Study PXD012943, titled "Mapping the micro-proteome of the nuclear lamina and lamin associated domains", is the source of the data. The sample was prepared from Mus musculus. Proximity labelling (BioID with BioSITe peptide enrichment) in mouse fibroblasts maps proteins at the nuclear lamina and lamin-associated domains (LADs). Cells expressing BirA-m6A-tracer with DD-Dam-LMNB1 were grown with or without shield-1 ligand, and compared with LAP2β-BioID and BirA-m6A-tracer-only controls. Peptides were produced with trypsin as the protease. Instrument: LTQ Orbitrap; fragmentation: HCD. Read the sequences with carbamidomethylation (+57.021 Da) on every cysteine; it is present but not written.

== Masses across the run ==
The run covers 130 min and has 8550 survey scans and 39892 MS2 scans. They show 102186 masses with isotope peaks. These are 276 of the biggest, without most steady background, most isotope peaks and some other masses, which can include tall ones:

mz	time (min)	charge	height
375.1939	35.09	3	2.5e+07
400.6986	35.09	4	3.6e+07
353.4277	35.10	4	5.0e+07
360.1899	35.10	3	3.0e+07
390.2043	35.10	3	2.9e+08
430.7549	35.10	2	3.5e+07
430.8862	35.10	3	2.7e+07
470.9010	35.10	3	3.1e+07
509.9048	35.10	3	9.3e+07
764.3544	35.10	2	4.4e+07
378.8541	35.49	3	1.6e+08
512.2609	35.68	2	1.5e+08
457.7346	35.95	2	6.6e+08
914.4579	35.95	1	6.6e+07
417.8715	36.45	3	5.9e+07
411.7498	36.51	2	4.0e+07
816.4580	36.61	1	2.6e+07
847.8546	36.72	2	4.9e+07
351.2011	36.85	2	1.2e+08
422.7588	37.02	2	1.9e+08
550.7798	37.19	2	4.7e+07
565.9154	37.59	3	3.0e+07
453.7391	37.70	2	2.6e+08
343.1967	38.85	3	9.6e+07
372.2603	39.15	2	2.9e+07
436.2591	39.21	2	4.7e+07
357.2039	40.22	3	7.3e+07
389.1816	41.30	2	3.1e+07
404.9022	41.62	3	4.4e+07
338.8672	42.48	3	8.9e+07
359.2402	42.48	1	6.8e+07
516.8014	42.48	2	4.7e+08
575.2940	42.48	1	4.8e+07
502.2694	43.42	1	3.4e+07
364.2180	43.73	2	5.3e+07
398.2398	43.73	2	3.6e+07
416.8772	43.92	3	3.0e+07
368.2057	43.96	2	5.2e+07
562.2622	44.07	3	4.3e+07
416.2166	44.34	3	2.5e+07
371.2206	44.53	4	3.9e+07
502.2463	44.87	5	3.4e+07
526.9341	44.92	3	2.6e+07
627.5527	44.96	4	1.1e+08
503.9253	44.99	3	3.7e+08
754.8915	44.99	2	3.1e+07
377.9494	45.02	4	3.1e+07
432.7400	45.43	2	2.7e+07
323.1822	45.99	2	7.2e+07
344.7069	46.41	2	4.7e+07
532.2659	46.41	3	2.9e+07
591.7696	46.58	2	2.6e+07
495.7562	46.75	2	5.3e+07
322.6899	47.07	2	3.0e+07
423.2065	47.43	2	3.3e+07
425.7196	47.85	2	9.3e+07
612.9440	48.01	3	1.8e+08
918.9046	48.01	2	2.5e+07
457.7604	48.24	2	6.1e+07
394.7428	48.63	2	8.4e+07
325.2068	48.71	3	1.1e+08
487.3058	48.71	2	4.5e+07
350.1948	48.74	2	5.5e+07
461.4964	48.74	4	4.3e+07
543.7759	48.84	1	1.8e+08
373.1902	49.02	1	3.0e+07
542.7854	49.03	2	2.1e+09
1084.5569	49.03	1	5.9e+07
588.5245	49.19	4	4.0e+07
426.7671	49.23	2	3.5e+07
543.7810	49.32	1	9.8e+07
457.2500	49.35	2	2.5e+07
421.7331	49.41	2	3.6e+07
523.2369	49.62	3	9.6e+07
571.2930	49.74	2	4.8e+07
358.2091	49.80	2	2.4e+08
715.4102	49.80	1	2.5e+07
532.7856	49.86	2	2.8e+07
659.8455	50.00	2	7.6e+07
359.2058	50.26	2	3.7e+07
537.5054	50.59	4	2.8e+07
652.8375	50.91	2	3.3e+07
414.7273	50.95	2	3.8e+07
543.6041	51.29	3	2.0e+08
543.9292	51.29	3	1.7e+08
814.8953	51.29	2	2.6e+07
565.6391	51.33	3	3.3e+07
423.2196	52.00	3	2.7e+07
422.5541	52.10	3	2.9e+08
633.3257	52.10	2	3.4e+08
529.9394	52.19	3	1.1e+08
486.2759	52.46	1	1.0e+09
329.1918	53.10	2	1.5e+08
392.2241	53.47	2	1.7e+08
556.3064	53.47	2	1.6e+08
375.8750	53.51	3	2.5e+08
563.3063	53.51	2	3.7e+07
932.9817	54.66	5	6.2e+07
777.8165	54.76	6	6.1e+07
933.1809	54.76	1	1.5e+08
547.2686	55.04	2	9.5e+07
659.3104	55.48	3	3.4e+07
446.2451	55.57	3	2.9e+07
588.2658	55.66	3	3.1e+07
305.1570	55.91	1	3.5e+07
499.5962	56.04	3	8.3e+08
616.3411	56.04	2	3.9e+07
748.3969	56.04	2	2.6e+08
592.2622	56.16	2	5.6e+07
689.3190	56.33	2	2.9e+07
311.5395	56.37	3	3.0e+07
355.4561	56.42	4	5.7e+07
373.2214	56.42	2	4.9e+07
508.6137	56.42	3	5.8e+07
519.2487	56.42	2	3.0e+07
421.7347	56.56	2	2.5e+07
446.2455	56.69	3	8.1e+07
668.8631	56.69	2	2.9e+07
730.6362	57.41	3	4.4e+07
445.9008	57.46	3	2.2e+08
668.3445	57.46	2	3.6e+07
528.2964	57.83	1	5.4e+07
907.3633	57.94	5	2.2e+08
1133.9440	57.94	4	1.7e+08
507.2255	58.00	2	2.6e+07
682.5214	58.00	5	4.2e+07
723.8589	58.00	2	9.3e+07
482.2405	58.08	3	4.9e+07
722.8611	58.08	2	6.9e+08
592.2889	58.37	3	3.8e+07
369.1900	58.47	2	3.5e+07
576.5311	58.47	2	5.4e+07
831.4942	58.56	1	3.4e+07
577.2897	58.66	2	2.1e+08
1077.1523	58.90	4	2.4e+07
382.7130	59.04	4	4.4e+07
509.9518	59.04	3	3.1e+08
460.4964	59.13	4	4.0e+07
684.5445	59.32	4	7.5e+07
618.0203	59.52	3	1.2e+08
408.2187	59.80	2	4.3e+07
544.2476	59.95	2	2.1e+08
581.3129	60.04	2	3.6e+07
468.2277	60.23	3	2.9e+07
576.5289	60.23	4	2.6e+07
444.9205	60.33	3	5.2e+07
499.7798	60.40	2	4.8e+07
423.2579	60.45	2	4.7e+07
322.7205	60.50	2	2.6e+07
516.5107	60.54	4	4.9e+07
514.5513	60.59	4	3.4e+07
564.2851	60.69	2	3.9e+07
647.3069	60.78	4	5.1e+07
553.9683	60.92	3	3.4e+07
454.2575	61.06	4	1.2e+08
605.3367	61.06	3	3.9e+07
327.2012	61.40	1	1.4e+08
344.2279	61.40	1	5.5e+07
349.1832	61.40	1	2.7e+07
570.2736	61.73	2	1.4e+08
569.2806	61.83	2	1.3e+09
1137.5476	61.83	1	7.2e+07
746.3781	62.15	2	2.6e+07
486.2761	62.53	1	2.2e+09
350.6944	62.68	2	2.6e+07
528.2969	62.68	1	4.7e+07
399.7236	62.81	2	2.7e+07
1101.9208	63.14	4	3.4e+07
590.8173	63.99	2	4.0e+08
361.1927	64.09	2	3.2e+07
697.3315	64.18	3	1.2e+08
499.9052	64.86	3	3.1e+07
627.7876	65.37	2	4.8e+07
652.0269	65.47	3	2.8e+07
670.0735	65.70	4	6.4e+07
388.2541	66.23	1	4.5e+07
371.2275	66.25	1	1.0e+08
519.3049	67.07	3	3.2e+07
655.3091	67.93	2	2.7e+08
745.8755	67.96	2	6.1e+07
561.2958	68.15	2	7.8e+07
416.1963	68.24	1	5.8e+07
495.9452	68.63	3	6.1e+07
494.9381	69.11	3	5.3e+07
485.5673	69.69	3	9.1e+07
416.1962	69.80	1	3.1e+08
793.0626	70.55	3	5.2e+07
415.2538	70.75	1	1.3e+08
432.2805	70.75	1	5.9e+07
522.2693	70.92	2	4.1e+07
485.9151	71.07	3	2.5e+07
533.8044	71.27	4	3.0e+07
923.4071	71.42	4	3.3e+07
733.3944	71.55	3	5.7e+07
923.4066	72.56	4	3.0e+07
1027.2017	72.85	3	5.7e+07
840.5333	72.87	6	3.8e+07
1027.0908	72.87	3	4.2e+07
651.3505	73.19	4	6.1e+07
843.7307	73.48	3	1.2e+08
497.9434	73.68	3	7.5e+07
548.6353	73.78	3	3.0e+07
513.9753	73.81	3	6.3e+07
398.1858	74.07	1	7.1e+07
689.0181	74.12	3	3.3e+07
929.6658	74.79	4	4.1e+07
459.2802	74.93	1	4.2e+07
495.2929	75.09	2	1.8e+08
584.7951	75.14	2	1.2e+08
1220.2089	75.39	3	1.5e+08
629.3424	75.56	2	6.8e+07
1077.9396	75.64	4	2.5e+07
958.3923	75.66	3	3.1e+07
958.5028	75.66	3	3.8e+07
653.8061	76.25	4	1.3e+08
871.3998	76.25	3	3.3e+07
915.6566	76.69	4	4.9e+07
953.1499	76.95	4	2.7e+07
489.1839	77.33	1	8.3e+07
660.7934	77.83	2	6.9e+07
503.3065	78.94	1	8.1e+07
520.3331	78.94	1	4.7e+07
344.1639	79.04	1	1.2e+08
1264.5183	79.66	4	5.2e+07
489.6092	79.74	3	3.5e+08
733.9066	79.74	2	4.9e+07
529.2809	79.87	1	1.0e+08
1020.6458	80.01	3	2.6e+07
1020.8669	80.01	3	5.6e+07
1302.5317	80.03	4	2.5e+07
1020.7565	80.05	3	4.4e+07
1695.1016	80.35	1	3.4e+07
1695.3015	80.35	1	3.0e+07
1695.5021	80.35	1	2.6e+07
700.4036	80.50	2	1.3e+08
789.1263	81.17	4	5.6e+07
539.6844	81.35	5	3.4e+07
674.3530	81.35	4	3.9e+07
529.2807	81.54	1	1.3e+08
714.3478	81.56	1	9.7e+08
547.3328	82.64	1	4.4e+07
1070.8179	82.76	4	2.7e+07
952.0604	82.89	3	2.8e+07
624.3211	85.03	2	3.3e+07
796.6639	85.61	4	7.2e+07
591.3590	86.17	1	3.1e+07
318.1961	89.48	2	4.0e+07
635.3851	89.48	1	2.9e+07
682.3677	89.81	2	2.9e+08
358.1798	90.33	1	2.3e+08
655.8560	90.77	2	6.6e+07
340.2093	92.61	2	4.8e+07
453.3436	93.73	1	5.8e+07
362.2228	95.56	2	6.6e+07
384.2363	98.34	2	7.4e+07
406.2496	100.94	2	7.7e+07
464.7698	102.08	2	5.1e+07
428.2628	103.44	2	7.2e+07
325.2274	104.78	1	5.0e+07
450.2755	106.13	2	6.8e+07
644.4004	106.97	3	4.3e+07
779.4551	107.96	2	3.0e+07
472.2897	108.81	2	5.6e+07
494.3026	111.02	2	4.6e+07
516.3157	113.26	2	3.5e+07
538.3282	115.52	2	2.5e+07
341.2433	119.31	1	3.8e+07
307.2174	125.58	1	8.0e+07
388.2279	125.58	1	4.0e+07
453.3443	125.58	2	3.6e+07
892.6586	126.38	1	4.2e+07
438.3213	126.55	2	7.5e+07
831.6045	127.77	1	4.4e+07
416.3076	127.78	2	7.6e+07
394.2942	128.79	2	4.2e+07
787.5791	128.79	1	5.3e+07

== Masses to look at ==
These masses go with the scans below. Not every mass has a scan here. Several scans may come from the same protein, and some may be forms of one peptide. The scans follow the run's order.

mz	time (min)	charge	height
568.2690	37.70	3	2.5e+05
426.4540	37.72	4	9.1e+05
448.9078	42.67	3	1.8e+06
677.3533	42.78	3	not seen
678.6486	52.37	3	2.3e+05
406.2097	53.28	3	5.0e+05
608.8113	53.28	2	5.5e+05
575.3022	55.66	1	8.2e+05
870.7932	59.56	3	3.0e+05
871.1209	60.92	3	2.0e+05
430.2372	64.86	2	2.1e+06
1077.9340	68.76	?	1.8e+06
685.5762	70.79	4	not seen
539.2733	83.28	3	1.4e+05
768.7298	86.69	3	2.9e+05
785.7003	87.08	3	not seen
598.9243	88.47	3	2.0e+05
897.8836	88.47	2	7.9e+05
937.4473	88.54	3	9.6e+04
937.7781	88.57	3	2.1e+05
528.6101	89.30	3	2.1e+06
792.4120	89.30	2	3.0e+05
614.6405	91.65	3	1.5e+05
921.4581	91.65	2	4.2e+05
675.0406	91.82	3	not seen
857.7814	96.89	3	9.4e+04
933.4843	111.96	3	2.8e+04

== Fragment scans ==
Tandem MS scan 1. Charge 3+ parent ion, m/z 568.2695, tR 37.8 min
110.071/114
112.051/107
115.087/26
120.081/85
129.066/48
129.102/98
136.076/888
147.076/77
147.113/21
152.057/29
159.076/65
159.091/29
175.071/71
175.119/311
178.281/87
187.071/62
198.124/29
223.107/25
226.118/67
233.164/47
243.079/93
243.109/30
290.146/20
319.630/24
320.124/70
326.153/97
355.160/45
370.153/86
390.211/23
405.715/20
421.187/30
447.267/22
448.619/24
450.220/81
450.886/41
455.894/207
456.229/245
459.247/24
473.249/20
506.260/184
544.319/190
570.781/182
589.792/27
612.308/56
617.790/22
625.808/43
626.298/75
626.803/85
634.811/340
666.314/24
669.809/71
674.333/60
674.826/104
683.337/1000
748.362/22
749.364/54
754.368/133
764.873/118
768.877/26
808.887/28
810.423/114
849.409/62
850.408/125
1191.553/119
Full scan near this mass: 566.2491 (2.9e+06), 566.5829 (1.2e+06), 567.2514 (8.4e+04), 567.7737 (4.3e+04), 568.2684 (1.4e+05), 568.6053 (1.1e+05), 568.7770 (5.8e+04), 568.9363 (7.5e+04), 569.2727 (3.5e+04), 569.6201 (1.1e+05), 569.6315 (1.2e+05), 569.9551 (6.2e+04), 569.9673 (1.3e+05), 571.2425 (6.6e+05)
Proposed peptide: SSYPQETRPVHMDR
Confidence: near certain
Alternatives: none
Source protein: Nucleoporin Nup37 (Nup37, Q9CWU9)
Fragment matches: y11 2+ (683.34), imm. Y (136.08), y10 2+ (634.81), y1 (175.12), y11 3+ 13C (456.23), y11 3+ (455.89), y8 2+ (506.26), y9 2+ (570.78), y6 (754.37), y12 2+ (764.87), imm. H (110.07), y11-NH3 2+ (674.83), y10-NH3 2+ 13C (626.80), a2 (147.08), y10-NH3 2+ (626.30), b2 (175.07), b3-H2O (320.12), int(PQ) (226.12), y11-H2O 2+ (674.33), int(PQETR) (612.31), int(PQE) (355.16), y10-H2O 2+ (625.81), y3 (421.19), int(PQ-CO) (198.12), y2 (290.15)

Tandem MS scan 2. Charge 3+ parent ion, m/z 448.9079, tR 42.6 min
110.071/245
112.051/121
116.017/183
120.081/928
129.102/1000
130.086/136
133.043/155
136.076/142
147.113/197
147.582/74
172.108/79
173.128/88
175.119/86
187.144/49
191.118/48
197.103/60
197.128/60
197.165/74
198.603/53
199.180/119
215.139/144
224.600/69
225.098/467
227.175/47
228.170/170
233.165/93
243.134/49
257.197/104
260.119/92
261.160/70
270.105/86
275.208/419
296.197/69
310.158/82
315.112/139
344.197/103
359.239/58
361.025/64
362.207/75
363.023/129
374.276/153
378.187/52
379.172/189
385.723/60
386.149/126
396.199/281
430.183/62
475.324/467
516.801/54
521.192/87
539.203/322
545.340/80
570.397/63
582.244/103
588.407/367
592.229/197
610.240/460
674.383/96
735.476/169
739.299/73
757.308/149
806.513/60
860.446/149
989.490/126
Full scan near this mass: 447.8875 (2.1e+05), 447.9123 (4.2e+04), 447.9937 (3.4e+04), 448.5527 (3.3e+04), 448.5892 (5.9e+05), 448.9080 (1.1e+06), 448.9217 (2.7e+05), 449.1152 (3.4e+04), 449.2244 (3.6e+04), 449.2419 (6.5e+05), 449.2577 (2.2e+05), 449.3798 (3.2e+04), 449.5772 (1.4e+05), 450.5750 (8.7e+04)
Proposed peptide: HSPGCAFLTVKK
Confidence: near certain
Alternatives: none
Source protein: Baculoviral IAP repeat-containing protein 5 (Birc5, O70201)
Fragment matches: y1-H2O (129.10), imm. F (120.08), b2 (225.10), y4 (475.32), b6 (610.24), y2 (275.21), y5 (588.41), b5 (539.20), imm. H (110.07), y1 (147.11), b6-H2O (592.23), b4 (379.17), int(VK) (228.17), y6 (735.48), imm. C(cam) (133.04), y3 (374.28), b7 (757.31), int(LT) (215.14), int(PGC) (315.11), y1-NH3 (130.09), int(PGCA) (386.15), y2-H2O (257.20), a6 (582.24), int(FLT-H2O) (344.20), int(FL-CO) (233.17), b5-H2O (521.19), b5 2+ (270.11), int(FLT) (362.21), b7-H2O (739.30), int(FL) (261.16), y5-H2O (570.40), int(LT-H2O) (197.13), y7 (806.51), a2 (197.10), y6-H2O 2+ (359.24), int(LT-CO) (187.14)
Apparently also in the isolation window: KLLEGEEERLK, 3+, precursor 448.59. Ions: y4 (545.34), y5 (674.38), y7 (860.45), y8 (989.49)

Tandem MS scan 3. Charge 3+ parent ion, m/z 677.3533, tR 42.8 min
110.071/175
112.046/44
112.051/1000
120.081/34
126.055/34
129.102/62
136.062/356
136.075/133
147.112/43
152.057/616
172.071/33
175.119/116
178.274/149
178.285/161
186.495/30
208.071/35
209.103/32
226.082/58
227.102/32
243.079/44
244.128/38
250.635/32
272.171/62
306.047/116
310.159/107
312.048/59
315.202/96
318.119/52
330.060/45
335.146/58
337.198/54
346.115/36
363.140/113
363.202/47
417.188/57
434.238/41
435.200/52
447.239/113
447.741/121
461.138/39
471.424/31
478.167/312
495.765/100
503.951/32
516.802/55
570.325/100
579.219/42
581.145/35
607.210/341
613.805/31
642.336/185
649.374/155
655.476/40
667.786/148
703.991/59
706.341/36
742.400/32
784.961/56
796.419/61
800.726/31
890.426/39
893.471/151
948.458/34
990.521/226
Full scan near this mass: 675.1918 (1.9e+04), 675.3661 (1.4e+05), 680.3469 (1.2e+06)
Proposed peptide: HAPPPAAVNGQPPPEPSAPAK
Confidence: very likely
Alternatives: none
Source protein: La-related protein 1 (Larp1, Q6ZQ58)
Fragment matches: y10 (990.52), b7 (642.34), imm. H (110.07), y9 (893.47), y9 2+ 13C (447.74), y9 2+ (447.24), y6 (570.33), y10 2+ (495.77), y3 (315.20), y1-H2O (129.10), y8 (796.42), int(APPP) (363.20), y1 (147.11), int(PPPAA) (434.24), b5 2+ (250.64), b2 (209.10)

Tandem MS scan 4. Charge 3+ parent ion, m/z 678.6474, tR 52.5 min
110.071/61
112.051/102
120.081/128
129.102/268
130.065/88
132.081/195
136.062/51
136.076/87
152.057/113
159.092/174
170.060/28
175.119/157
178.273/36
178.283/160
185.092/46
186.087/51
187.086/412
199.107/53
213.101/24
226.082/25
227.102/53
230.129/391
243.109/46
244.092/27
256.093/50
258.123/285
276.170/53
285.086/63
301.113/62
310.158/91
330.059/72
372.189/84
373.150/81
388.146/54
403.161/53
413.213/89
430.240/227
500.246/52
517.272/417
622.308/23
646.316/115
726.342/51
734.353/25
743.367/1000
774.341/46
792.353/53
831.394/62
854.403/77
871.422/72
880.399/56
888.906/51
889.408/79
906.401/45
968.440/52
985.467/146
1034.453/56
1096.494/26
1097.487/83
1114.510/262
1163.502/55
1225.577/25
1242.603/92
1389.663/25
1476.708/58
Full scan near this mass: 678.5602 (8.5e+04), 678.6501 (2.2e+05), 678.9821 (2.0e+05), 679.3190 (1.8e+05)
Proposed peptide: AWDGQSFKENQPESPSAR
Confidence: near certain
Alternatives: none
Source protein: Ribosomal biogenesis protein LAS1L (Las1l, A2BE28)
Fragment matches: y7 (743.37), y5 (517.27), a2 (230.13), b2 (258.12), y10 (1114.51), y4 (430.24), imm. W (159.09), y1 (175.12), y9 (985.47), imm. F (120.08), y6 (646.32), y11 (1242.60), y4-NH3 (413.21), y7 2+ (372.19), y10-NH3 (1097.49), b3 (373.15), y16 2+ 13C (889.41), y8-NH3 (854.40), y8 (871.42), y15 2+ (831.39), int(DGQ) (301.11), y13 (1476.71), y16-NH3 2+ (880.40), b10 (1163.50), int(DGQS) (388.15), int(PE) (227.10), int(PE-CO) (199.11), int(FK) (276.17), y9-NH3 (968.44), y5-NH3 (500.25), y16 2+ (888.91), y7-NH3 (726.34), int(GQ) (186.09), int(SP) (185.09), int(NQ) (243.11), int(EN) (244.09), y10-H2O (1096.49), y12 (1389.66), y11-NH3 (1225.58), int(EN-H2O) (226.08)

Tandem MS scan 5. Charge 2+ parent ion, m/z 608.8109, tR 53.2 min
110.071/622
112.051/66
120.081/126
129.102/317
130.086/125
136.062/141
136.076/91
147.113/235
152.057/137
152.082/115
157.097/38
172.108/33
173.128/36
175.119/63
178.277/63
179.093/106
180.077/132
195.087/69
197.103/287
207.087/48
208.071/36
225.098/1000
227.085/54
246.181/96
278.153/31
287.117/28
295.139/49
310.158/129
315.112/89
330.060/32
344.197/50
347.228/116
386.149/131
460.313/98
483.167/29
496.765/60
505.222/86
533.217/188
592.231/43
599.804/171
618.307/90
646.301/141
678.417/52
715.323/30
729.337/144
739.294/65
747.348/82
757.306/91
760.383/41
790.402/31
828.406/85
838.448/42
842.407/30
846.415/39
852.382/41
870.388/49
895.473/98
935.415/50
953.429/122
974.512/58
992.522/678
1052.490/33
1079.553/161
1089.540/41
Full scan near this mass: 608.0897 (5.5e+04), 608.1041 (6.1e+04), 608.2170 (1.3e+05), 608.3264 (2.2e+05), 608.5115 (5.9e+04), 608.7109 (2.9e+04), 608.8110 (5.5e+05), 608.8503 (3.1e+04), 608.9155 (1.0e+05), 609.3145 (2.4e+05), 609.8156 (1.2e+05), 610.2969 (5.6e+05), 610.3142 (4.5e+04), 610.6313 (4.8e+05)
Against scan 2, the neutral mass is about 128.09 Da lighter. The peaks in common include scan 2's b2, b7 and y1. Shifted by that mass: scan 2's y3 to 246.18 (y2 here), y4 to 347.23 (y3 here), y5 to 460.31 (y4 here), y7 to 678.42 (y6 here).
Proposed peptide: HSPGCAFLTVK
Confidence: near certain
Alternatives: none
Source protein: Baculoviral IAP repeat-containing protein 5 (Birc5, O70201)
Fragment matches: b2 (225.10), y9 (992.52), imm. H (110.07), y1-H2O (129.10), a2 (197.10), y1 (147.11), int(PGCAF) (533.22), prec-H2O 2+ (599.80), y10 (1079.55), int(PGCAFL) (646.30), int(PGCA) (386.15), imm. F (120.08), y1-NH3 (130.09), b9-H2O (953.43), y3 (347.23), y4 (460.31), y8 (895.47), y2 (246.18), b7 (757.31), int(PGC) (315.11), b7-H2O (739.29), y9 2+ (496.77), y9-H2O (974.51), y6 (678.42), b8 (870.39), b2-H2O (207.09), b6-H2O (592.23), y7 (838.45), b8-H2O (852.38), b10-H2O (1052.49)

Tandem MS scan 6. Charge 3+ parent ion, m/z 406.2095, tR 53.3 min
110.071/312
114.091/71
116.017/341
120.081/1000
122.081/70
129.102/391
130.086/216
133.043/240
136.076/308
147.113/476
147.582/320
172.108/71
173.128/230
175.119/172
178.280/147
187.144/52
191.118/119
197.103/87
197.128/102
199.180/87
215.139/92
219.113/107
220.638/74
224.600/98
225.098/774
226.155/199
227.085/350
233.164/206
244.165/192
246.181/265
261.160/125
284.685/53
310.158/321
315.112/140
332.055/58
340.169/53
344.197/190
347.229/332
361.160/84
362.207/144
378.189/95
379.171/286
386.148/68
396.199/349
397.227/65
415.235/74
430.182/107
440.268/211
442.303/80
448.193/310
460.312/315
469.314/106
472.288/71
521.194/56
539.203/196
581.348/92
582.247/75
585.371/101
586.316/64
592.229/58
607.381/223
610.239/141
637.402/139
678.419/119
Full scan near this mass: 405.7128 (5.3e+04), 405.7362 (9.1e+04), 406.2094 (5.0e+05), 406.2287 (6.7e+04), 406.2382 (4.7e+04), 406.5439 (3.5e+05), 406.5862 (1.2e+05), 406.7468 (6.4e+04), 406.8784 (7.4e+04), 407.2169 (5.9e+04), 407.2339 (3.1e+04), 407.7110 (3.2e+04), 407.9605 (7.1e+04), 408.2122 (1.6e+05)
Same neutral mass as scan 5, in a different charge state and at about the same time. The peaks in common include scan 5's b2, y1, y2, y3, y4 and y6.
Proposed peptide: HSPGCAFLTVK
Confidence: near certain
Alternatives: none
Source protein: Baculoviral IAP repeat-containing protein 5 (Birc5, O70201)
Fragment matches: imm. F (120.08), b2 (225.10), y1 (147.11), y1-H2O (129.10), y3 (347.23), y4 (460.31), imm. H (110.07), b4 (379.17), y2 (246.18), imm. C(cam) (133.04), y5 (607.38), y1-NH3 (130.09), int(FL-CO) (233.16), b5 (539.20), int(FLT-H2O) (344.20), int(FLT) (362.21), b6 (610.24), int(PGC) (315.11), int(FL) (261.16), int(AF-CO) (191.12), y6 (678.42), int(AF) (219.11), int(LT-H2O) (197.13), int(LT) (215.14), a2 (197.10), b4-H2O (361.16), y4-H2O (442.30), a6 (582.25), int(PGCA) (386.15), b6-H2O (592.23), b5-H2O (521.19), int(LT-CO) (187.14)

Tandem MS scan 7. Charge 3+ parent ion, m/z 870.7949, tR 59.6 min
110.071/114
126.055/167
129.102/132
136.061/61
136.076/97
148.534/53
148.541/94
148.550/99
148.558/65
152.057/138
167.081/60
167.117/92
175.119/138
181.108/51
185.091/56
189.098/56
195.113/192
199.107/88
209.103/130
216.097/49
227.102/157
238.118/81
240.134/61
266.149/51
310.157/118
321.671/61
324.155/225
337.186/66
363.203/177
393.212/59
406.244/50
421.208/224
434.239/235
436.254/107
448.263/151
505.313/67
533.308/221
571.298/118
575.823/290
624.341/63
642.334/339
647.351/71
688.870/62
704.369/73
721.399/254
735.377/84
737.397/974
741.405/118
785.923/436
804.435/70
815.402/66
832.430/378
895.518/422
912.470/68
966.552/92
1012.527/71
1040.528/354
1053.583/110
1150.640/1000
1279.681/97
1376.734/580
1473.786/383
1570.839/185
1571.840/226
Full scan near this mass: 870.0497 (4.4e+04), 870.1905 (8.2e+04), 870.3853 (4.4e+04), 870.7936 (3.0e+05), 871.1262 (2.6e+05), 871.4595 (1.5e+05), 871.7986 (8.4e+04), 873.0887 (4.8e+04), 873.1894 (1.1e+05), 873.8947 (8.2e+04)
Relative to scan 3, the neutral mass is about 580.32 Da heavier. Shared peaks include that scan's b2 and b7. Shifted by that mass, divided by the ion's charge: scan 3's y3 to 895.52 (y6 here), y6 to 1150.64 (y9 here), y8 to 1376.73 (y11 here), y9 to 1473.79 (y12 here), y9 2+ to 737.40 (y12 2+ here).
Proposed peptide: HAPPPAAVNGQPPPEPSAPAK[Biotin]VVR
Confidence: very likely
Alternatives: none
Source protein: La-related protein 1 (Larp1, Q6ZQ58)
Fragment matches: y9 (1150.64), y12 2+ (737.40), y11 (1376.73), y13 2+ (785.92), y6 (895.52), y12 (1473.79), b11 (1040.53), b7 (642.33), y9 2+ (575.82), int(PPPAA) (434.24), y13 13C (1571.84), int(PPE) (324.16), int(PPPE) (421.21), int(PPPAAV) (533.31), int(PP) (195.11), y13 (1570.84), int(APPP) (363.20), int(PE) (227.10), y6 2+ (448.26), y1 (175.12), b2 (209.10), b8 (741.41), b6 (571.30), imm. H (110.07), y8 (1053.58), int(PPAAV) (436.25), y10 (1279.68), int(PP-CO) (167.12), y7 (966.55), int(PE-CO) (199.11), a11 (1012.53), b10 (912.47), int(PPAA) (337.19), y11 2+ (688.87), int(PAA) (240.13), b7 2+ (321.67), int(PS-H2O) (167.08), int(PS) (185.09), int(APP) (266.15), a2 (181.11)

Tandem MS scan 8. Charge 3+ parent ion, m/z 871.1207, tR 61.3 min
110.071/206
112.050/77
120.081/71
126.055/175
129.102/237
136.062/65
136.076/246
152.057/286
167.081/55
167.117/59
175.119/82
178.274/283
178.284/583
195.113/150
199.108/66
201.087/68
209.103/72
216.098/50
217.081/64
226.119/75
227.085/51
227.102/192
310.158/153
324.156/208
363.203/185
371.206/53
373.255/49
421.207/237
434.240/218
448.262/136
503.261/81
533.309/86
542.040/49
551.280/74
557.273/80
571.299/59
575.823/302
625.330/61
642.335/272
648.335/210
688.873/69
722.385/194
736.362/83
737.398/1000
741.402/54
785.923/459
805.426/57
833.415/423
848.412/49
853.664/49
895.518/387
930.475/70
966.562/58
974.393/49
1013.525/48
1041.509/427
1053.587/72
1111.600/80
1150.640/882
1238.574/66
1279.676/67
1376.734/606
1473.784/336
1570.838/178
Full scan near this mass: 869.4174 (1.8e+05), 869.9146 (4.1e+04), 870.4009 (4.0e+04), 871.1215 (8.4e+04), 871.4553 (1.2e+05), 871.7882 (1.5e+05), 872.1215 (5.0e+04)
Compared with scan 7, the neutral mass is about 0.98 Da heavier. Recurring here: scan 7's y9 2+, y10, y11, y11 2+, y12, y12 2+, y13 and y13 2+. Moved by the same mass: scan 7's b11 to 1041.51.
Proposed peptide: HAPPPAAVN[Deamidated]GQPPPEPSAPAK[Biotin]VVR
Confidence: very likely
Alternatives: none
Source protein: La-related protein 1 (Larp1, Q6ZQ58)
Fragment matches: y12 2+ (737.40), y9 (1150.64), y11 (1376.73), y13 2+ (785.92), b11 (1041.51), y6 (895.52), y12 (1473.78), y9 2+ (575.82), b7 (642.34), int(PPPE) (421.21), int(PPPAA) (434.24), int(PPE) (324.16), imm. H (110.07), int(PE) (227.10), int(APPP) (363.20), y13 (1570.84), int(PP) (195.11), y6 2+ (448.26), int(PPPAAV) (533.31), y1 (175.12), int(QP) (226.12), int(PPAAVN[Deamidated]) (551.28), y8 (1053.59), b2 (209.10), y11 2+ (688.87), y10 (1279.68), int(PE-CO) (199.11), int(PP-CO) (167.12), b6 (571.30), y7 (966.56), b8 (741.40), b8 2+ (371.21), y3 (373.26)

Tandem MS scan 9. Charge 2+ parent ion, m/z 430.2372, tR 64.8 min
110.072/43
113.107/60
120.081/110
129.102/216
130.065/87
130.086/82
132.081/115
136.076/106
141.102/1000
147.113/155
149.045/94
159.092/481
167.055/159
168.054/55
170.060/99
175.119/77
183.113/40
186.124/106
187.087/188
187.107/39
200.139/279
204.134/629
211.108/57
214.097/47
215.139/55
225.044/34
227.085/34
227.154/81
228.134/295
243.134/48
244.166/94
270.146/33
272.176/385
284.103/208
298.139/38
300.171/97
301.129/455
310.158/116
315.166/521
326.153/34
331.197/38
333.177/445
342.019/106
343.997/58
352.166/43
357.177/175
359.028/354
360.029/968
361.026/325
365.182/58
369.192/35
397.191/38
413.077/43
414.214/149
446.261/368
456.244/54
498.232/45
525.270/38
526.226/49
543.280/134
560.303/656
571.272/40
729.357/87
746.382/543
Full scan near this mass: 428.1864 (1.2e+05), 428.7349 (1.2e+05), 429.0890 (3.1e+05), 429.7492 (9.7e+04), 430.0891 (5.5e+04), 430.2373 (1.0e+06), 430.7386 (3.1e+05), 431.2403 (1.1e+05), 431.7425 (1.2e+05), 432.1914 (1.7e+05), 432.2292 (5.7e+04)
Proposed peptide: IWNLEGK
Confidence: near certain
Alternatives: none
Source protein: Nucleoporin Nup37 (Nup37, Q9CWU9)
Fragment matches: y5 (560.30), y2 (204.13), y6 (746.38), y3-H2O (315.17), imm. W (159.09), int(WN) (301.13), y3 (333.18), a2 (272.18), y4 (446.26), int(NL) (228.13), int(NL-CO) (200.14), y1-H2O (129.10), int(NLE) (357.18), y1 (147.11), b3 (414.21), y5-NH3 (543.28), y2-H2O (186.12), b2 (300.17), y6-NH3 (729.36), y1-NH3 (130.09), y6-NH3 2+ (365.18), int(LE-CO) (215.14), int(LE) (243.13), y2-NH3 (187.11), b3-NH3 (397.19)

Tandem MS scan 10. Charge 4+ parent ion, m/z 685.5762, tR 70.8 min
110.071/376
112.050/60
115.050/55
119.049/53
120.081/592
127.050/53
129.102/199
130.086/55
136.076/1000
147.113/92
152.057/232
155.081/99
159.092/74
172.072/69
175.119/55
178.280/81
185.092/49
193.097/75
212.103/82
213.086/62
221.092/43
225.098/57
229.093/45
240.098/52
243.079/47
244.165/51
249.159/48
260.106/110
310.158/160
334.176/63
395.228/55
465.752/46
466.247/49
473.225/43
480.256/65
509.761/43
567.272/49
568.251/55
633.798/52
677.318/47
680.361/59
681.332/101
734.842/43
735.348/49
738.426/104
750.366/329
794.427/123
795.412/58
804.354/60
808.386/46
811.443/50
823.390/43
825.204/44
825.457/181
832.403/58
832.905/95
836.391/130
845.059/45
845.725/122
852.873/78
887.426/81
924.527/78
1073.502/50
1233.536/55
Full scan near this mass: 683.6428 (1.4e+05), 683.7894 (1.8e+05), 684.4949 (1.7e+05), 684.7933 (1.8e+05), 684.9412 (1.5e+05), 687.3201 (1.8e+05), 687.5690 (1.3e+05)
Proposed peptide: QTAHFLLHSPGMSVCWHPEETFK
Confidence: very likely
Alternatives: none
Source protein: Nucleoporin Nup37 (Nup37, Q9CWU9)
Fragment matches: imm. F (120.08), imm. H (110.07), y6 (750.37), y1-H2O (129.10), b7-NH3 (794.43), y1 (147.11), b2-H2O (212.10), y7 (887.43), y14 2+ (852.87), imm. W (159.09), b2-NH3 (213.09), y13 2+ (804.35), y1-NH3 (130.09), y3 (395.23), b5-NH3 (568.25), y9 (1233.54), y8 (1073.50), b7 (811.44), b5-H2O (567.27), b8-NH3 2+ (466.25), b8-H2O 2+ (465.75), b9-NH3 2+ (509.76)

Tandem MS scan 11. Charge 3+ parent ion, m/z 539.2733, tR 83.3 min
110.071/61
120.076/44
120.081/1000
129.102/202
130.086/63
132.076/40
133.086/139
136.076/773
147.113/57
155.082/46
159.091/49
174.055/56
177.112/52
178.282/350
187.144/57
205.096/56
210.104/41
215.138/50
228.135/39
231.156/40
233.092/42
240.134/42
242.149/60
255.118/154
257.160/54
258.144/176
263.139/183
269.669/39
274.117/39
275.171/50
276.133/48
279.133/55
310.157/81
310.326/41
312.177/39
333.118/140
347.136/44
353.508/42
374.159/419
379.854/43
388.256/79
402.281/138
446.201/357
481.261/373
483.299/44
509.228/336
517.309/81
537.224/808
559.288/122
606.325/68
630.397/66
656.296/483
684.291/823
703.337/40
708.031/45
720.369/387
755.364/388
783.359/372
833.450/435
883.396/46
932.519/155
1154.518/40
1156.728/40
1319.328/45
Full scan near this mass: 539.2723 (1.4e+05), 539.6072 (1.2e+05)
Proposed peptide: RGCYFVLNW[Dioxidation]LQK
Confidence: very likely
Alternatives: none
Source protein: Ribosomal biogenesis protein LAS1L (Las1l, A2BE28)
Fragment matches: imm. F (120.08), b5 (684.29), b4 (537.22), imm. Y (136.08), a5 (656.30), y6 (833.45), b3 (374.16), a6 (755.36), y5 (720.37), b6 (783.36), int(LNW[Dioxidation]) (446.20), a4 (509.23), y1-H2O (129.10), y2-NH3 (258.14), y7 (932.52), int(NW[Dioxidation]) (333.12), int(LNW[Dioxidation]L) (559.29), y3 (388.26), y4 (606.33), y1-NH3 (130.09), int(LQ) (242.15), y1 (147.11), y2-H2O (257.16), y2 (275.17), imm. W (159.09), y5-NH3 (703.34), int(LN) (228.14)

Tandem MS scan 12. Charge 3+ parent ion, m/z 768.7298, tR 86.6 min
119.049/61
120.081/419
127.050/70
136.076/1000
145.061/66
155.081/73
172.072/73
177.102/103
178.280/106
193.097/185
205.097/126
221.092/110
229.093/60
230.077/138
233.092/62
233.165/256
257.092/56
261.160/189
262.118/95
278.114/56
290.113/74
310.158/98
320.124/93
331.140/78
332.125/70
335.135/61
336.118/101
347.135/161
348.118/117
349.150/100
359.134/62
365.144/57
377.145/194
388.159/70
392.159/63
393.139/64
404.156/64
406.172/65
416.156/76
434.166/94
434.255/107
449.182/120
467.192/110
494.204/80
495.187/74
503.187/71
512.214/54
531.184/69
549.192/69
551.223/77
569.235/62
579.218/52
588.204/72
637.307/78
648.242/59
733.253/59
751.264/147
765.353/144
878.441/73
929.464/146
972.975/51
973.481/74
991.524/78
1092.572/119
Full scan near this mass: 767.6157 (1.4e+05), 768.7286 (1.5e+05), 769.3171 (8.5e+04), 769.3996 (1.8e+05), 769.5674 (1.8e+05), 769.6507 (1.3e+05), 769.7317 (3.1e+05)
Proposed peptide: LFVSPANEK[Biotin]TLLSEDMRK
Confidence: long shot
Alternatives: none
Source protein: Coiled-coil domain-containing protein 174 (Ccdc174, Q3U155), if the peptide is right
Fragment matches: imm. F (120.08), a2 (233.17), b2 (261.16), y14 2+ (929.46), y6 (765.35), y9 (1092.57), y3 (434.26), y8 (991.52), y15 2+ 13C (973.48), y7 (878.44), y15 2+ (972.98)

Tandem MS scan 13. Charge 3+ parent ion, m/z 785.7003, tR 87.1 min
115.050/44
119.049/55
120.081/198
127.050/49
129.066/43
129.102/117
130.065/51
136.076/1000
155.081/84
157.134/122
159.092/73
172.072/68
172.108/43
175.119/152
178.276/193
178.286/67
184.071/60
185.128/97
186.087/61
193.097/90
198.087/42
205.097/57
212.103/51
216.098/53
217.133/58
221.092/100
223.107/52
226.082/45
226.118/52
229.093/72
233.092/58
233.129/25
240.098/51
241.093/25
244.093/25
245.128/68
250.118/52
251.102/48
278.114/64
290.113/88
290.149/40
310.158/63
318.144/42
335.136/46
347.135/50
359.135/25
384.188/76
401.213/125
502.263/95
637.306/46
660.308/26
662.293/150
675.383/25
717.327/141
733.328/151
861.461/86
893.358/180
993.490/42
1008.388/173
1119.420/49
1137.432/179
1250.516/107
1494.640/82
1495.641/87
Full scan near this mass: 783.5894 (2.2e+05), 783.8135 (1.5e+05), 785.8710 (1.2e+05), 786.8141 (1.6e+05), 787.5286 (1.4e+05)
Proposed peptide: IATFKNWPFLEDCACTPER
Confidence: near certain
Alternatives: none
Source protein: Baculoviral IAP repeat-containing protein 5 (Birc5, O70201)
Fragment matches: imm. F (120.08), y7 (893.36), y9 (1137.43), y8 (1008.39), y1 (175.12), y6 (733.33), y5 (662.29), y3 (401.21), a2 (157.13), y10 (1250.52), b2 (185.13), y4 (502.26), y12 13C (1495.64), b7 (861.46), y12 (1494.64), y3-NH3 (384.19), imm. W (159.09), y9-H2O (1119.42), b6 (675.38), int(CTP) (359.14)

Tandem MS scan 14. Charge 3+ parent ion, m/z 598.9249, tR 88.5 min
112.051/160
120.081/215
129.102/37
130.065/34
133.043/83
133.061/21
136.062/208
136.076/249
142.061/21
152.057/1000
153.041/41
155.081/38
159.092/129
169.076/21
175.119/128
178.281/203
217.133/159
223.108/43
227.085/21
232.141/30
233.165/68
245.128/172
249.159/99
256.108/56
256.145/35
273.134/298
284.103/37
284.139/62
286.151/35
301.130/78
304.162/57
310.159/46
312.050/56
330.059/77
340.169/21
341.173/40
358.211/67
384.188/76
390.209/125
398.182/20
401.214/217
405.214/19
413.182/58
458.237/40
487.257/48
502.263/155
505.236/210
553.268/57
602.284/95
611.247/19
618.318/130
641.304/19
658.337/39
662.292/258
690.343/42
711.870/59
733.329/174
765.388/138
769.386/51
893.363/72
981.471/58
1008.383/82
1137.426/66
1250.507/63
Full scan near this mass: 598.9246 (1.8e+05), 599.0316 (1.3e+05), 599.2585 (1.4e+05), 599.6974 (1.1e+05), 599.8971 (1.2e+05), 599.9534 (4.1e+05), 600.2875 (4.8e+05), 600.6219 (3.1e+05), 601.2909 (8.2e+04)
Against scan 13, the neutral mass is about 560.33 Da lighter. Shared peaks include that scan's y3, y4, y5, y6, y7, y8, y9 and y10. Shifted by that mass: that scan's b7 to 301.13 (b2 here).
Proposed peptide: NWPFLEDCACTPER
Confidence: near certain
Alternatives: none
Source protein: Baculoviral IAP repeat-containing protein 5 (Birc5, O70201)
Fragment matches: a2 (273.13), y5 (662.29), y3 (401.21), imm. F (120.08), y6 (733.33), y4 (502.26), imm. W (159.09), y1 (175.12), int(PFLED) (602.28), imm. C(cam) (133.04), y8 (1008.38), b2 (301.13), y3-NH3 (384.19), y7 (893.36), int(PFL) (358.21), y9 (1137.43), y10 (1250.51), y2 (304.16), int(PFLE) (487.26), b5 (658.34), b2-NH3 (284.10), y2-H2O (286.15), b3 (398.18), b5-NH3 (641.30)

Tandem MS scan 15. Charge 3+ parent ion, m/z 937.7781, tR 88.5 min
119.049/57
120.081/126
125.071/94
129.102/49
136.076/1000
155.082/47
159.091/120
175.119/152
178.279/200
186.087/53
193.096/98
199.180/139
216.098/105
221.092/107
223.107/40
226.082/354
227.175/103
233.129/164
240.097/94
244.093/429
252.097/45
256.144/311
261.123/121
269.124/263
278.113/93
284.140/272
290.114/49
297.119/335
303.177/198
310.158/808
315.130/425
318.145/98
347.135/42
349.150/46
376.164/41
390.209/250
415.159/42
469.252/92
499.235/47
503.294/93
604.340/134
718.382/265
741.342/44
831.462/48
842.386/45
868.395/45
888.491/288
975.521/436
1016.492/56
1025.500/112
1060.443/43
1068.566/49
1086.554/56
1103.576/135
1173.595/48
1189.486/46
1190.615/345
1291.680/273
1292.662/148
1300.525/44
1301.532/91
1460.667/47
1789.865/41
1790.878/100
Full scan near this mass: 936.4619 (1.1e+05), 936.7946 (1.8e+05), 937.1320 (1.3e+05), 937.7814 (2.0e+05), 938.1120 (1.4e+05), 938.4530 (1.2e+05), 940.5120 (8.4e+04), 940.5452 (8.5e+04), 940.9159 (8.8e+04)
Proposed peptide: ENAYPWPYGSK[Biotin]TSQSGLNTLSQR picked at isotope +1
Confidence: very likely
Alternatives: none
Source protein: Aurora kinase B (Aurkb, O70126)
Fragment matches: imm. Y (136.08), y9 (975.52), b2 (244.09), b3 (315.13), b2-H2O (226.08), y11 (1190.62), b3-H2O (297.12), int(PW-CO) (256.14), y8 (888.49), int(PW) (284.14), y6 (718.38), y3 (390.21), y2 (303.18), int(YP-CO) (233.13), y1 (175.12), y10 (1103.58), y5 (604.34), int(YP) (261.12), imm. W (159.09), y17 2+ (1025.50), int(YG) (221.09), a2 (216.10), y15 13C (1790.88), int(YG-CO) (193.10), int(PYG) (318.15), y4 (503.29), y17-H2O 2+ (1016.49), y10-NH3 (1086.55), int(NA) (186.09), y7 (831.46), y11-NH3 (1173.60), int(GSK[Biotin]) (499.24), int(NAY) (349.15), b9-H2O (1060.44), y15 (1789.87)

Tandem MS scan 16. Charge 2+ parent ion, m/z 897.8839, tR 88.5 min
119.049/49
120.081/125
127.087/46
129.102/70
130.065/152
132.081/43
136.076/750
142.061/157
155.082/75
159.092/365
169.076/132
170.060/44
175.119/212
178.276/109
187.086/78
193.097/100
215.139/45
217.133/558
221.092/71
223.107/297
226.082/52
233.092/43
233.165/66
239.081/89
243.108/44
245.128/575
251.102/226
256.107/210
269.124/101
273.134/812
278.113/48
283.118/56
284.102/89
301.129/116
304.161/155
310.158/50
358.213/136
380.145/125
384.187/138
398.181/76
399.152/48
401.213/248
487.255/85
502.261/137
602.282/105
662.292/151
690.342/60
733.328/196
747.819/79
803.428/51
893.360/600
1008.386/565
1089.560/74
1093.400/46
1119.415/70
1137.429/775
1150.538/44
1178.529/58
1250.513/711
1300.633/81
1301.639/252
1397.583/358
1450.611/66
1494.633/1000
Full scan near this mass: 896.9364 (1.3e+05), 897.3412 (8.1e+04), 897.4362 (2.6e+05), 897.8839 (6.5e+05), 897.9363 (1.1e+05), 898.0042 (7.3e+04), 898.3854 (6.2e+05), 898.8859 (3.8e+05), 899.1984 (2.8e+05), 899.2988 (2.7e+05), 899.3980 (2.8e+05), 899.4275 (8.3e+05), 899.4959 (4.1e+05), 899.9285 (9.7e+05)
The same neutral mass as scan 14, in a different charge state and at about the same time. Shared peaks include that scan's y3, y4, y5, y6, y7, y8, y9 and y10.
Proposed peptide: NWPFLEDCACTPER
Confidence: near certain
Alternatives: none
Source protein: Baculoviral IAP repeat-containing protein 5 (Birc5, O70201)
Fragment matches: y12 (1494.63), a2 (273.13), y9 (1137.43), y10 (1250.51), y7 (893.36), int(PF) (245.13), y8 (1008.39), int(PF-CO) (217.13), imm. W (159.09), y11 (1397.58), y3 (401.21), y1 (175.12), y6 (733.33), y2 (304.16), y5 (662.29), y3-NH3 (384.19), y4 (502.26), int(PFL) (358.21), imm. F (120.08), b2 (301.13), int(PFLED) (602.28), b2-NH3 (284.10), int(PFLE) (487.26), y12 2+ (747.82), b3 (398.18), y9-H2O (1119.42), b2-H2O (283.12)

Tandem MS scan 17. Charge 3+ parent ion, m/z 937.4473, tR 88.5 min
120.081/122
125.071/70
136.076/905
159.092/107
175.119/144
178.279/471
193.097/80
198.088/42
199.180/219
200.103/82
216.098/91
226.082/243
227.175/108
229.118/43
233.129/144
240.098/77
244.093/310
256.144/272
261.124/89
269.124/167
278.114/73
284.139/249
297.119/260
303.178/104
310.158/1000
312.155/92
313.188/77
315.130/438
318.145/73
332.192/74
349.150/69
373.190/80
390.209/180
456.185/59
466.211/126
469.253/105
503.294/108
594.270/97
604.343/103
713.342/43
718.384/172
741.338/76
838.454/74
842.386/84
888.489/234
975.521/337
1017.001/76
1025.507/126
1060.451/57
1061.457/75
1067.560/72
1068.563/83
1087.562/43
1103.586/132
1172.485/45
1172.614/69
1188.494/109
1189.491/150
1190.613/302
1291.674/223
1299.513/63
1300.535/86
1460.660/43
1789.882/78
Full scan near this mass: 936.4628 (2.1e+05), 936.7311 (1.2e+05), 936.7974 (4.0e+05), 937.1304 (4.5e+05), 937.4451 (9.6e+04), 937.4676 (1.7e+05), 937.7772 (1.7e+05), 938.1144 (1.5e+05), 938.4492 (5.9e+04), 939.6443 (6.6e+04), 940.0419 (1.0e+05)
Proposed peptide: ENAYPWPYGSK[Biotin]TSQSGLNTLSQR
Confidence: very likely
Alternatives: none
Source protein: Aurora kinase B (Aurkb, O70126)
Fragment matches: imm. Y (136.08), b3 (315.13), y9 (975.52), b2 (244.09), y11 (1190.61), int(PW-CO) (256.14), b3-H2O (297.12), int(PW) (284.14), b2-H2O (226.08), y8 (888.49), y3 (390.21), y6 (718.38), int(YP-CO) (233.13), y1 (175.12), y10 (1103.59), y17 2+ (1025.51), y4 (503.29), imm. W (159.09), y2 (303.18), y5 (604.34), a2 (216.10), int(YP) (261.12), y15 (1789.88), y17-NH3 2+ (1017.00), b9-H2O 13C (1061.46), int(PYG) (318.15), int(NAY) (349.15), b9-H2O (1060.45)

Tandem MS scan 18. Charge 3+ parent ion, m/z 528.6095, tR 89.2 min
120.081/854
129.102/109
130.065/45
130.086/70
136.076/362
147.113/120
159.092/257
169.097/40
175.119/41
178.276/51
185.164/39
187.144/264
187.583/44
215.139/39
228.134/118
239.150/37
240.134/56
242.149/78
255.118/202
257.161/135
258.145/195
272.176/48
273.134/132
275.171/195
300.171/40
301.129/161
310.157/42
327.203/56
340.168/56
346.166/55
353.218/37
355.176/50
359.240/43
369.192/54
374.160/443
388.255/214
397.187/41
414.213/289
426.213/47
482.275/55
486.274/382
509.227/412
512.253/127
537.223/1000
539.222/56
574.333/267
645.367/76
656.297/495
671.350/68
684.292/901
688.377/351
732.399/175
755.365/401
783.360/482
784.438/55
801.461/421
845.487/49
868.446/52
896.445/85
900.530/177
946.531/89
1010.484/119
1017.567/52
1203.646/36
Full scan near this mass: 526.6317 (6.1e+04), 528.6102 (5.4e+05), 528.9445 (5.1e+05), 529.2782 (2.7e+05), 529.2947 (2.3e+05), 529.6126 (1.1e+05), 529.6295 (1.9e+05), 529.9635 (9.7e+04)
Against scan 11, the neutral mass is about 31.99 Da lighter. Shared peaks include scan 11's b3, b4, b5, b6, y1, y2 and y3. Moved by the same mass: that scan's y4 to 574.33, y5 to 688.38, y6 to 801.46, y7 to 900.53.
Proposed peptide: RGCYFVLNWLQK
Confidence: near certain
Alternatives: none
Source protein: Ribosomal biogenesis protein LAS1L (Las1l, A2BE28)
Fragment matches: b4 (537.22), b5 (684.29), imm. F (120.08), a5 (656.30), b6 (783.36), b3 (374.16), y6 (801.46), a4 (509.23), a6 (755.37), imm. Y (136.08), y5 (688.38), int(LNW) (414.21), y4 (574.33), imm. W (159.09), y3 (388.26), y2 (275.17), y2-NH3 (258.15), y7 (900.53), int(NW) (301.13), y2-H2O (257.16), int(NW-CO) (273.13), y1 (147.11), b8 (1010.48), int(LN) (228.13), y1-H2O (129.10), b7 (896.45), int(LQ) (242.15), y1-NH3 (130.09), y5-NH3 (671.35), int(VLN) (327.20), y6-NH3 (784.44), a3 (346.17), a7 (868.45), int(WL-CO) (272.18), b3 2+ (187.58), int(WL) (300.17)

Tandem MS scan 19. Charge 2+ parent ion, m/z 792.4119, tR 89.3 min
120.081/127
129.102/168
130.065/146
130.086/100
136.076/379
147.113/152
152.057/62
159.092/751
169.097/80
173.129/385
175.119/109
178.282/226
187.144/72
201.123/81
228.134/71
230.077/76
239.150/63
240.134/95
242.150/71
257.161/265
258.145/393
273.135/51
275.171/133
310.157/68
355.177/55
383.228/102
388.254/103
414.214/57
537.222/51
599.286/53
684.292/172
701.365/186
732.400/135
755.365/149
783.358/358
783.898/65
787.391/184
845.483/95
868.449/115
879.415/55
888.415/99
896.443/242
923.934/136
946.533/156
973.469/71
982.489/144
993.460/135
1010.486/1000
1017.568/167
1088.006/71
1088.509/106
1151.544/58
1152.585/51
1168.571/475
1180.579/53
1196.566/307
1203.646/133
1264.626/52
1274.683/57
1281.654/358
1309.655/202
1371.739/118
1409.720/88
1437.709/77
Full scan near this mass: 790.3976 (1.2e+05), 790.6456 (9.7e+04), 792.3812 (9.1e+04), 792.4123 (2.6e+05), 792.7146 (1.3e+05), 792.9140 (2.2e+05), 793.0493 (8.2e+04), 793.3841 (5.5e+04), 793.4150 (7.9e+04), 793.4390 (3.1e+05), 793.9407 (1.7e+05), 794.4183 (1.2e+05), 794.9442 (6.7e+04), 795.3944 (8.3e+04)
Same neutral mass as scan 18, at another charge and at about the same time. The peaks in common include scan 18's b4, b5, b6, b7, b8, y1, y2 and y3.
Proposed peptide: RGCYFVLNWLQK
Confidence: near certain
Alternatives: none
Source protein: Ribosomal biogenesis protein LAS1L (Las1l, A2BE28)
Fragment matches: b8 (1010.49), imm. W (159.09), a9 (1168.57), y2-NH3 (258.15), imm. Y (136.08), a10 (1281.65), b6 (783.36), b9 (1196.57), y2-H2O (257.16), b7 (896.44), b10 (1309.66), b5 (684.29), y1-H2O (129.10), y1 (147.11), a6 (755.37), a8 (982.49), b8-NH3 (993.46), y2 (275.17), imm. F (120.08), a7 (868.45), y3 (388.25), y1-NH3 (130.09), a11 (1409.72), b11 (1437.71), int(LN) (228.13), int(LQ) (242.15), prec-NH3 2+ (783.90), int(LNW) (414.21), b7-NH3 (879.42), b4 (537.22)

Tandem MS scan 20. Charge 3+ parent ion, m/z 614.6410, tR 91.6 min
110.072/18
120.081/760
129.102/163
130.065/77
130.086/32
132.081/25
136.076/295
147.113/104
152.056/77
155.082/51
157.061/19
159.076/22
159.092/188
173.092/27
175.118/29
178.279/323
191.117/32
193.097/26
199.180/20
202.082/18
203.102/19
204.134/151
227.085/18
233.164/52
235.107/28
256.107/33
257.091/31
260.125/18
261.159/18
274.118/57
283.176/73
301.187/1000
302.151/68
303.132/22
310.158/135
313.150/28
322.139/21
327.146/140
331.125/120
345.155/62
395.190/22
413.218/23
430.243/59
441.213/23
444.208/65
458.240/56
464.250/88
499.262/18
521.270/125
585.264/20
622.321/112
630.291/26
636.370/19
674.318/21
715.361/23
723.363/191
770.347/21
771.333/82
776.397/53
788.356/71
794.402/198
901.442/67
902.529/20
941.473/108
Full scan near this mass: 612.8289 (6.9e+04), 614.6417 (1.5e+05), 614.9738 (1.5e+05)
Proposed peptide: WSAISENLFATTGYPGK
Confidence: near certain
Alternatives: none
Source protein: Nucleoporin Nup37 (Nup37, Q9CWU9)
Fragment matches: y3 (301.19), imm. F (120.08), imm. Y (136.08), y8 (794.40), y7 (723.36), imm. W (159.09), y1-H2O (129.10), y2 (204.13), b3-H2O (327.15), y5 (521.27), int(SEN) (331.13), y6 (622.32), y9 (941.47), y1 (147.11), y4 (464.25), b7-NH3 (771.33), y3-H2O (283.18), b7 (788.36), b8 (901.44), int(ISEN) (444.21), b3 (345.16), a4 (430.24), b2 (274.12), b4 (458.24), y8-H2O (776.40), int(LF-CO) (233.16), int(PG) (155.08), b2-H2O (256.11), y1-NH3 (130.09), int(AT) (173.09), int(SA) (159.08), b6 (674.32), b7-H2O (770.35), int(TGY) (322.14), int(TT) (203.10), int(LF) (261.16), int(TTG) (260.13)

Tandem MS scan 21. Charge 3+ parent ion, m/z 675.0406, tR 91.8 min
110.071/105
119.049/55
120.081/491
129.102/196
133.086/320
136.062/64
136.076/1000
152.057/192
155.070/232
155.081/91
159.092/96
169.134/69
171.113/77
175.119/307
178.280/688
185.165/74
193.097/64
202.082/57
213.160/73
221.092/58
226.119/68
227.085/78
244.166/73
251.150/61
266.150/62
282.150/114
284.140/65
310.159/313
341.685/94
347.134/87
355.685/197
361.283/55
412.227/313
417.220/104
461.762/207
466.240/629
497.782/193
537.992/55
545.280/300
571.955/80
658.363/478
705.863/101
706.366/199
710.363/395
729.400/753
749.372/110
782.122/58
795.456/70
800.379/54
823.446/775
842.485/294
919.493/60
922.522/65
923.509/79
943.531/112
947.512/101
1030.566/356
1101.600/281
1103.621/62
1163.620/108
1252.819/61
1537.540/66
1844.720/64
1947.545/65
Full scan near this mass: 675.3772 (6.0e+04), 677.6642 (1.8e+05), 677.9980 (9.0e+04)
Proposed peptide: HLTNPFLVASTLALQQNR
Confidence: near certain
Alternatives: none
Source protein: Zinc finger protein 346 (Zfp346, E9Q7N8)
Fragment matches: b7 (823.45), y6 (729.40), b4 (466.24), imm. F (120.08), y5 (658.36), b6 (710.36), y9 (1030.57), b7 2+ (412.23), y1 (175.12), y4 (545.28), y7 (842.49), y10 (1101.60), b8 2+ (461.76), b6 2+ (355.69), b5 2+ (282.15), y8 (943.53), b11-H2O (1163.62), imm. H (110.07), y3 (417.22), int(VA) (171.11), int(LV-CO) (185.17), int(LV) (213.16), a7 (795.46), b8 (922.52), b2 (251.15)

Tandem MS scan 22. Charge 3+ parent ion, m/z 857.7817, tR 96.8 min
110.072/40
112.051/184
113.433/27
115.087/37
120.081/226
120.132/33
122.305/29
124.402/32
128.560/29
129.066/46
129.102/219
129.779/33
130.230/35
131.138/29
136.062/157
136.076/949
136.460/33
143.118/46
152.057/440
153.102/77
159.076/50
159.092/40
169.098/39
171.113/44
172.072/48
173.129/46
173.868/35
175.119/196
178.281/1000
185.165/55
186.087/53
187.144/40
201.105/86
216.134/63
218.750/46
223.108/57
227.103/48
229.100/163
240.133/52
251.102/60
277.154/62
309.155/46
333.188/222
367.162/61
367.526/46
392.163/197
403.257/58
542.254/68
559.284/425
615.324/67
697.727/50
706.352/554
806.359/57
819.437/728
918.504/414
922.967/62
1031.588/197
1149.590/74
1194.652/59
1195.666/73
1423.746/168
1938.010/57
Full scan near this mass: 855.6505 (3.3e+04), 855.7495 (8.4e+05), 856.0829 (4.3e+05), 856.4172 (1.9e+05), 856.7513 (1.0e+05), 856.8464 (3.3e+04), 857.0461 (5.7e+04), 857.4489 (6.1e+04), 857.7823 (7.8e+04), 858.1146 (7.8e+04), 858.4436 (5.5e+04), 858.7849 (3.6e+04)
Proposed peptide: SKLQSYVNAGTPMYLVIFPEGTR
Confidence: very likely
Alternatives: none
Source protein: 1-acyl-sn-glycerol-3-phosphate acyltransferase epsilon (Agpat5, Q9D1E8)
Fragment matches: imm. Y (136.08), y7 (819.44), y6 (706.35), y5 (559.28), y8 (918.50), imm. F (120.08), y3 (333.19), int(PMY) (392.16), y9 (1031.59), y1 (175.12), int(PM) (229.10), int(PM-CO) (201.11), b11 (1149.59), y10 13C (1195.67), y5-NH3 (542.25), b2 (216.13), int(YL) (277.15), int(SY) (251.10), y10 (1194.65), y4-NH3 2+ (223.11), int(NA) (186.09), int(GT) (159.08), int(PE) (227.10), int(AG) (129.07)

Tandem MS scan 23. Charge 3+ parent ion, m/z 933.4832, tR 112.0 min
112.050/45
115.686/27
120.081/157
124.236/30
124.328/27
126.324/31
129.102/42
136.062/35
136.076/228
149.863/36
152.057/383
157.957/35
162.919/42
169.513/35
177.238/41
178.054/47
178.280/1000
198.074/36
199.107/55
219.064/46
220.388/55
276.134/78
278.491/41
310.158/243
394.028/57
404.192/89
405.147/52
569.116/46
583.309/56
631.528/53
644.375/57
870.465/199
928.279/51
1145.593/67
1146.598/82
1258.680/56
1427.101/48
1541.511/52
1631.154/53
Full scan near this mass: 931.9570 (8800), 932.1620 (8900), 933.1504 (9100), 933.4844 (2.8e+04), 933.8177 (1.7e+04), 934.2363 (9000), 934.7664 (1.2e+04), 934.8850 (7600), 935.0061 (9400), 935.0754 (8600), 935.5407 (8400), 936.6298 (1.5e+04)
Proposed peptide: FQQVPTDALANK[Biotin]LFGAPEPSTIAR picked at isotope +1
Confidence: toss-up
Alternatives: none
Source protein: La-related protein 1 (Larp1, Q6ZQ58), if the peptide is right
Fragment matches: y8 (870.47), imm. F (120.08), b3 (404.19), y11 13C (1146.60), b2 (276.13), y11 (1145.59), y6 (644.38), y12 (1258.68)

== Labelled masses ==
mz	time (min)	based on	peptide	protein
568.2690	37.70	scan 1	SSYPQETRPVHMDR	Nup37
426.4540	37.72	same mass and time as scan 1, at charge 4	SSYPQETRPVHMDR	Nup37
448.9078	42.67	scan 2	HSPGCAFLTVKK	Birc5
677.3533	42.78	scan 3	HAPPPAAVNGQPPPEPSAPAK	Larp1
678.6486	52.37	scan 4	AWDGQSFKENQPESPSAR	Las1l
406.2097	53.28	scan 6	HSPGCAFLTVK	Birc5
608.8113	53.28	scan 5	HSPGCAFLTVK	Birc5
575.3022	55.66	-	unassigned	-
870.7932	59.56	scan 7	HAPPPAAVNGQPPPEPSAPAK[Biotin]VVR	Larp1
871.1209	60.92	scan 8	HAPPPAAVN[Deamidated]GQPPPEPSAPAK[Biotin]VVR	Larp1
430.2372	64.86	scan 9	IWNLEGK	Nup37
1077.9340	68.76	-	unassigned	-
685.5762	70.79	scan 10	QTAHFLLHSPGMSVCWHPEETFK	Nup37
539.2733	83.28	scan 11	RGCYFVLNW[Dioxidation]LQK	Las1l
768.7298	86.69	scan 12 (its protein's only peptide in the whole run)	LFVSPANEK[Biotin]TLLSEDMRK (only a guess)	Ccdc174, if the peptide is right (rests on one peptide)
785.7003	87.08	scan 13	IATFKNWPFLEDCACTPER	Birc5
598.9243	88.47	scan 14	NWPFLEDCACTPER	Birc5
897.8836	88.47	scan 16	NWPFLEDCACTPER	Birc5
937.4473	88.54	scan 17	ENAYPWPYGSK[Biotin]TSQSGLNTLSQR	Aurkb
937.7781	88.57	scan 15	ENAYPWPYGSK[Biotin]TSQSGLNTLSQR picked at isotope +1	Aurkb
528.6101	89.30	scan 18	RGCYFVLNWLQK	Las1l
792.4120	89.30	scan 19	RGCYFVLNWLQK	Las1l
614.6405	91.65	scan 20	WSAISENLFATTGYPGK	Nup37
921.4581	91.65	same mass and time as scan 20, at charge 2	WSAISENLFATTGYPGK	Nup37
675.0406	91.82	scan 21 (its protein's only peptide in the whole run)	HLTNPFLVASTLALQQNR	Zfp346 (rests on one peptide)
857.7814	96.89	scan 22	SKLQSYVNAGTPMYLVIFPEGTR	Agpat5
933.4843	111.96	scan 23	FQQVPTDALANK[Biotin]LFGAPEPSTIAR picked at isotope +1 (only a guess)	Larp1, if the peptide is right

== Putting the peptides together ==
- Scans 1, 9, 10 and 20: 4 peptides of Nucleoporin Nup37 (Nup37, Q9CWU9). These scans cover residues 151-180, 240-253 and 259-275 of its 326 residues.
- Scans 2, 5, 6, 13, 14 and 16: 4 peptides of Baculoviral IAP repeat-containing protein 5 (Birc5, O70201). These scans cover residues 19-37 and 80-91 of its 140 residues.
- Scans 3, 7 and 8: 2 peptides of La-related protein 1 (Larp1, Q6ZQ58). These scans cover residues 105-128 of its 1072 residues. Scan 23 may belong here too.
- Scans 4, 11, 18 and 19: 2 peptides of Ribosomal biogenesis protein LAS1L (Las1l, A2BE28). These scans cover residues 7-24 and 156-167 of its 776 residues.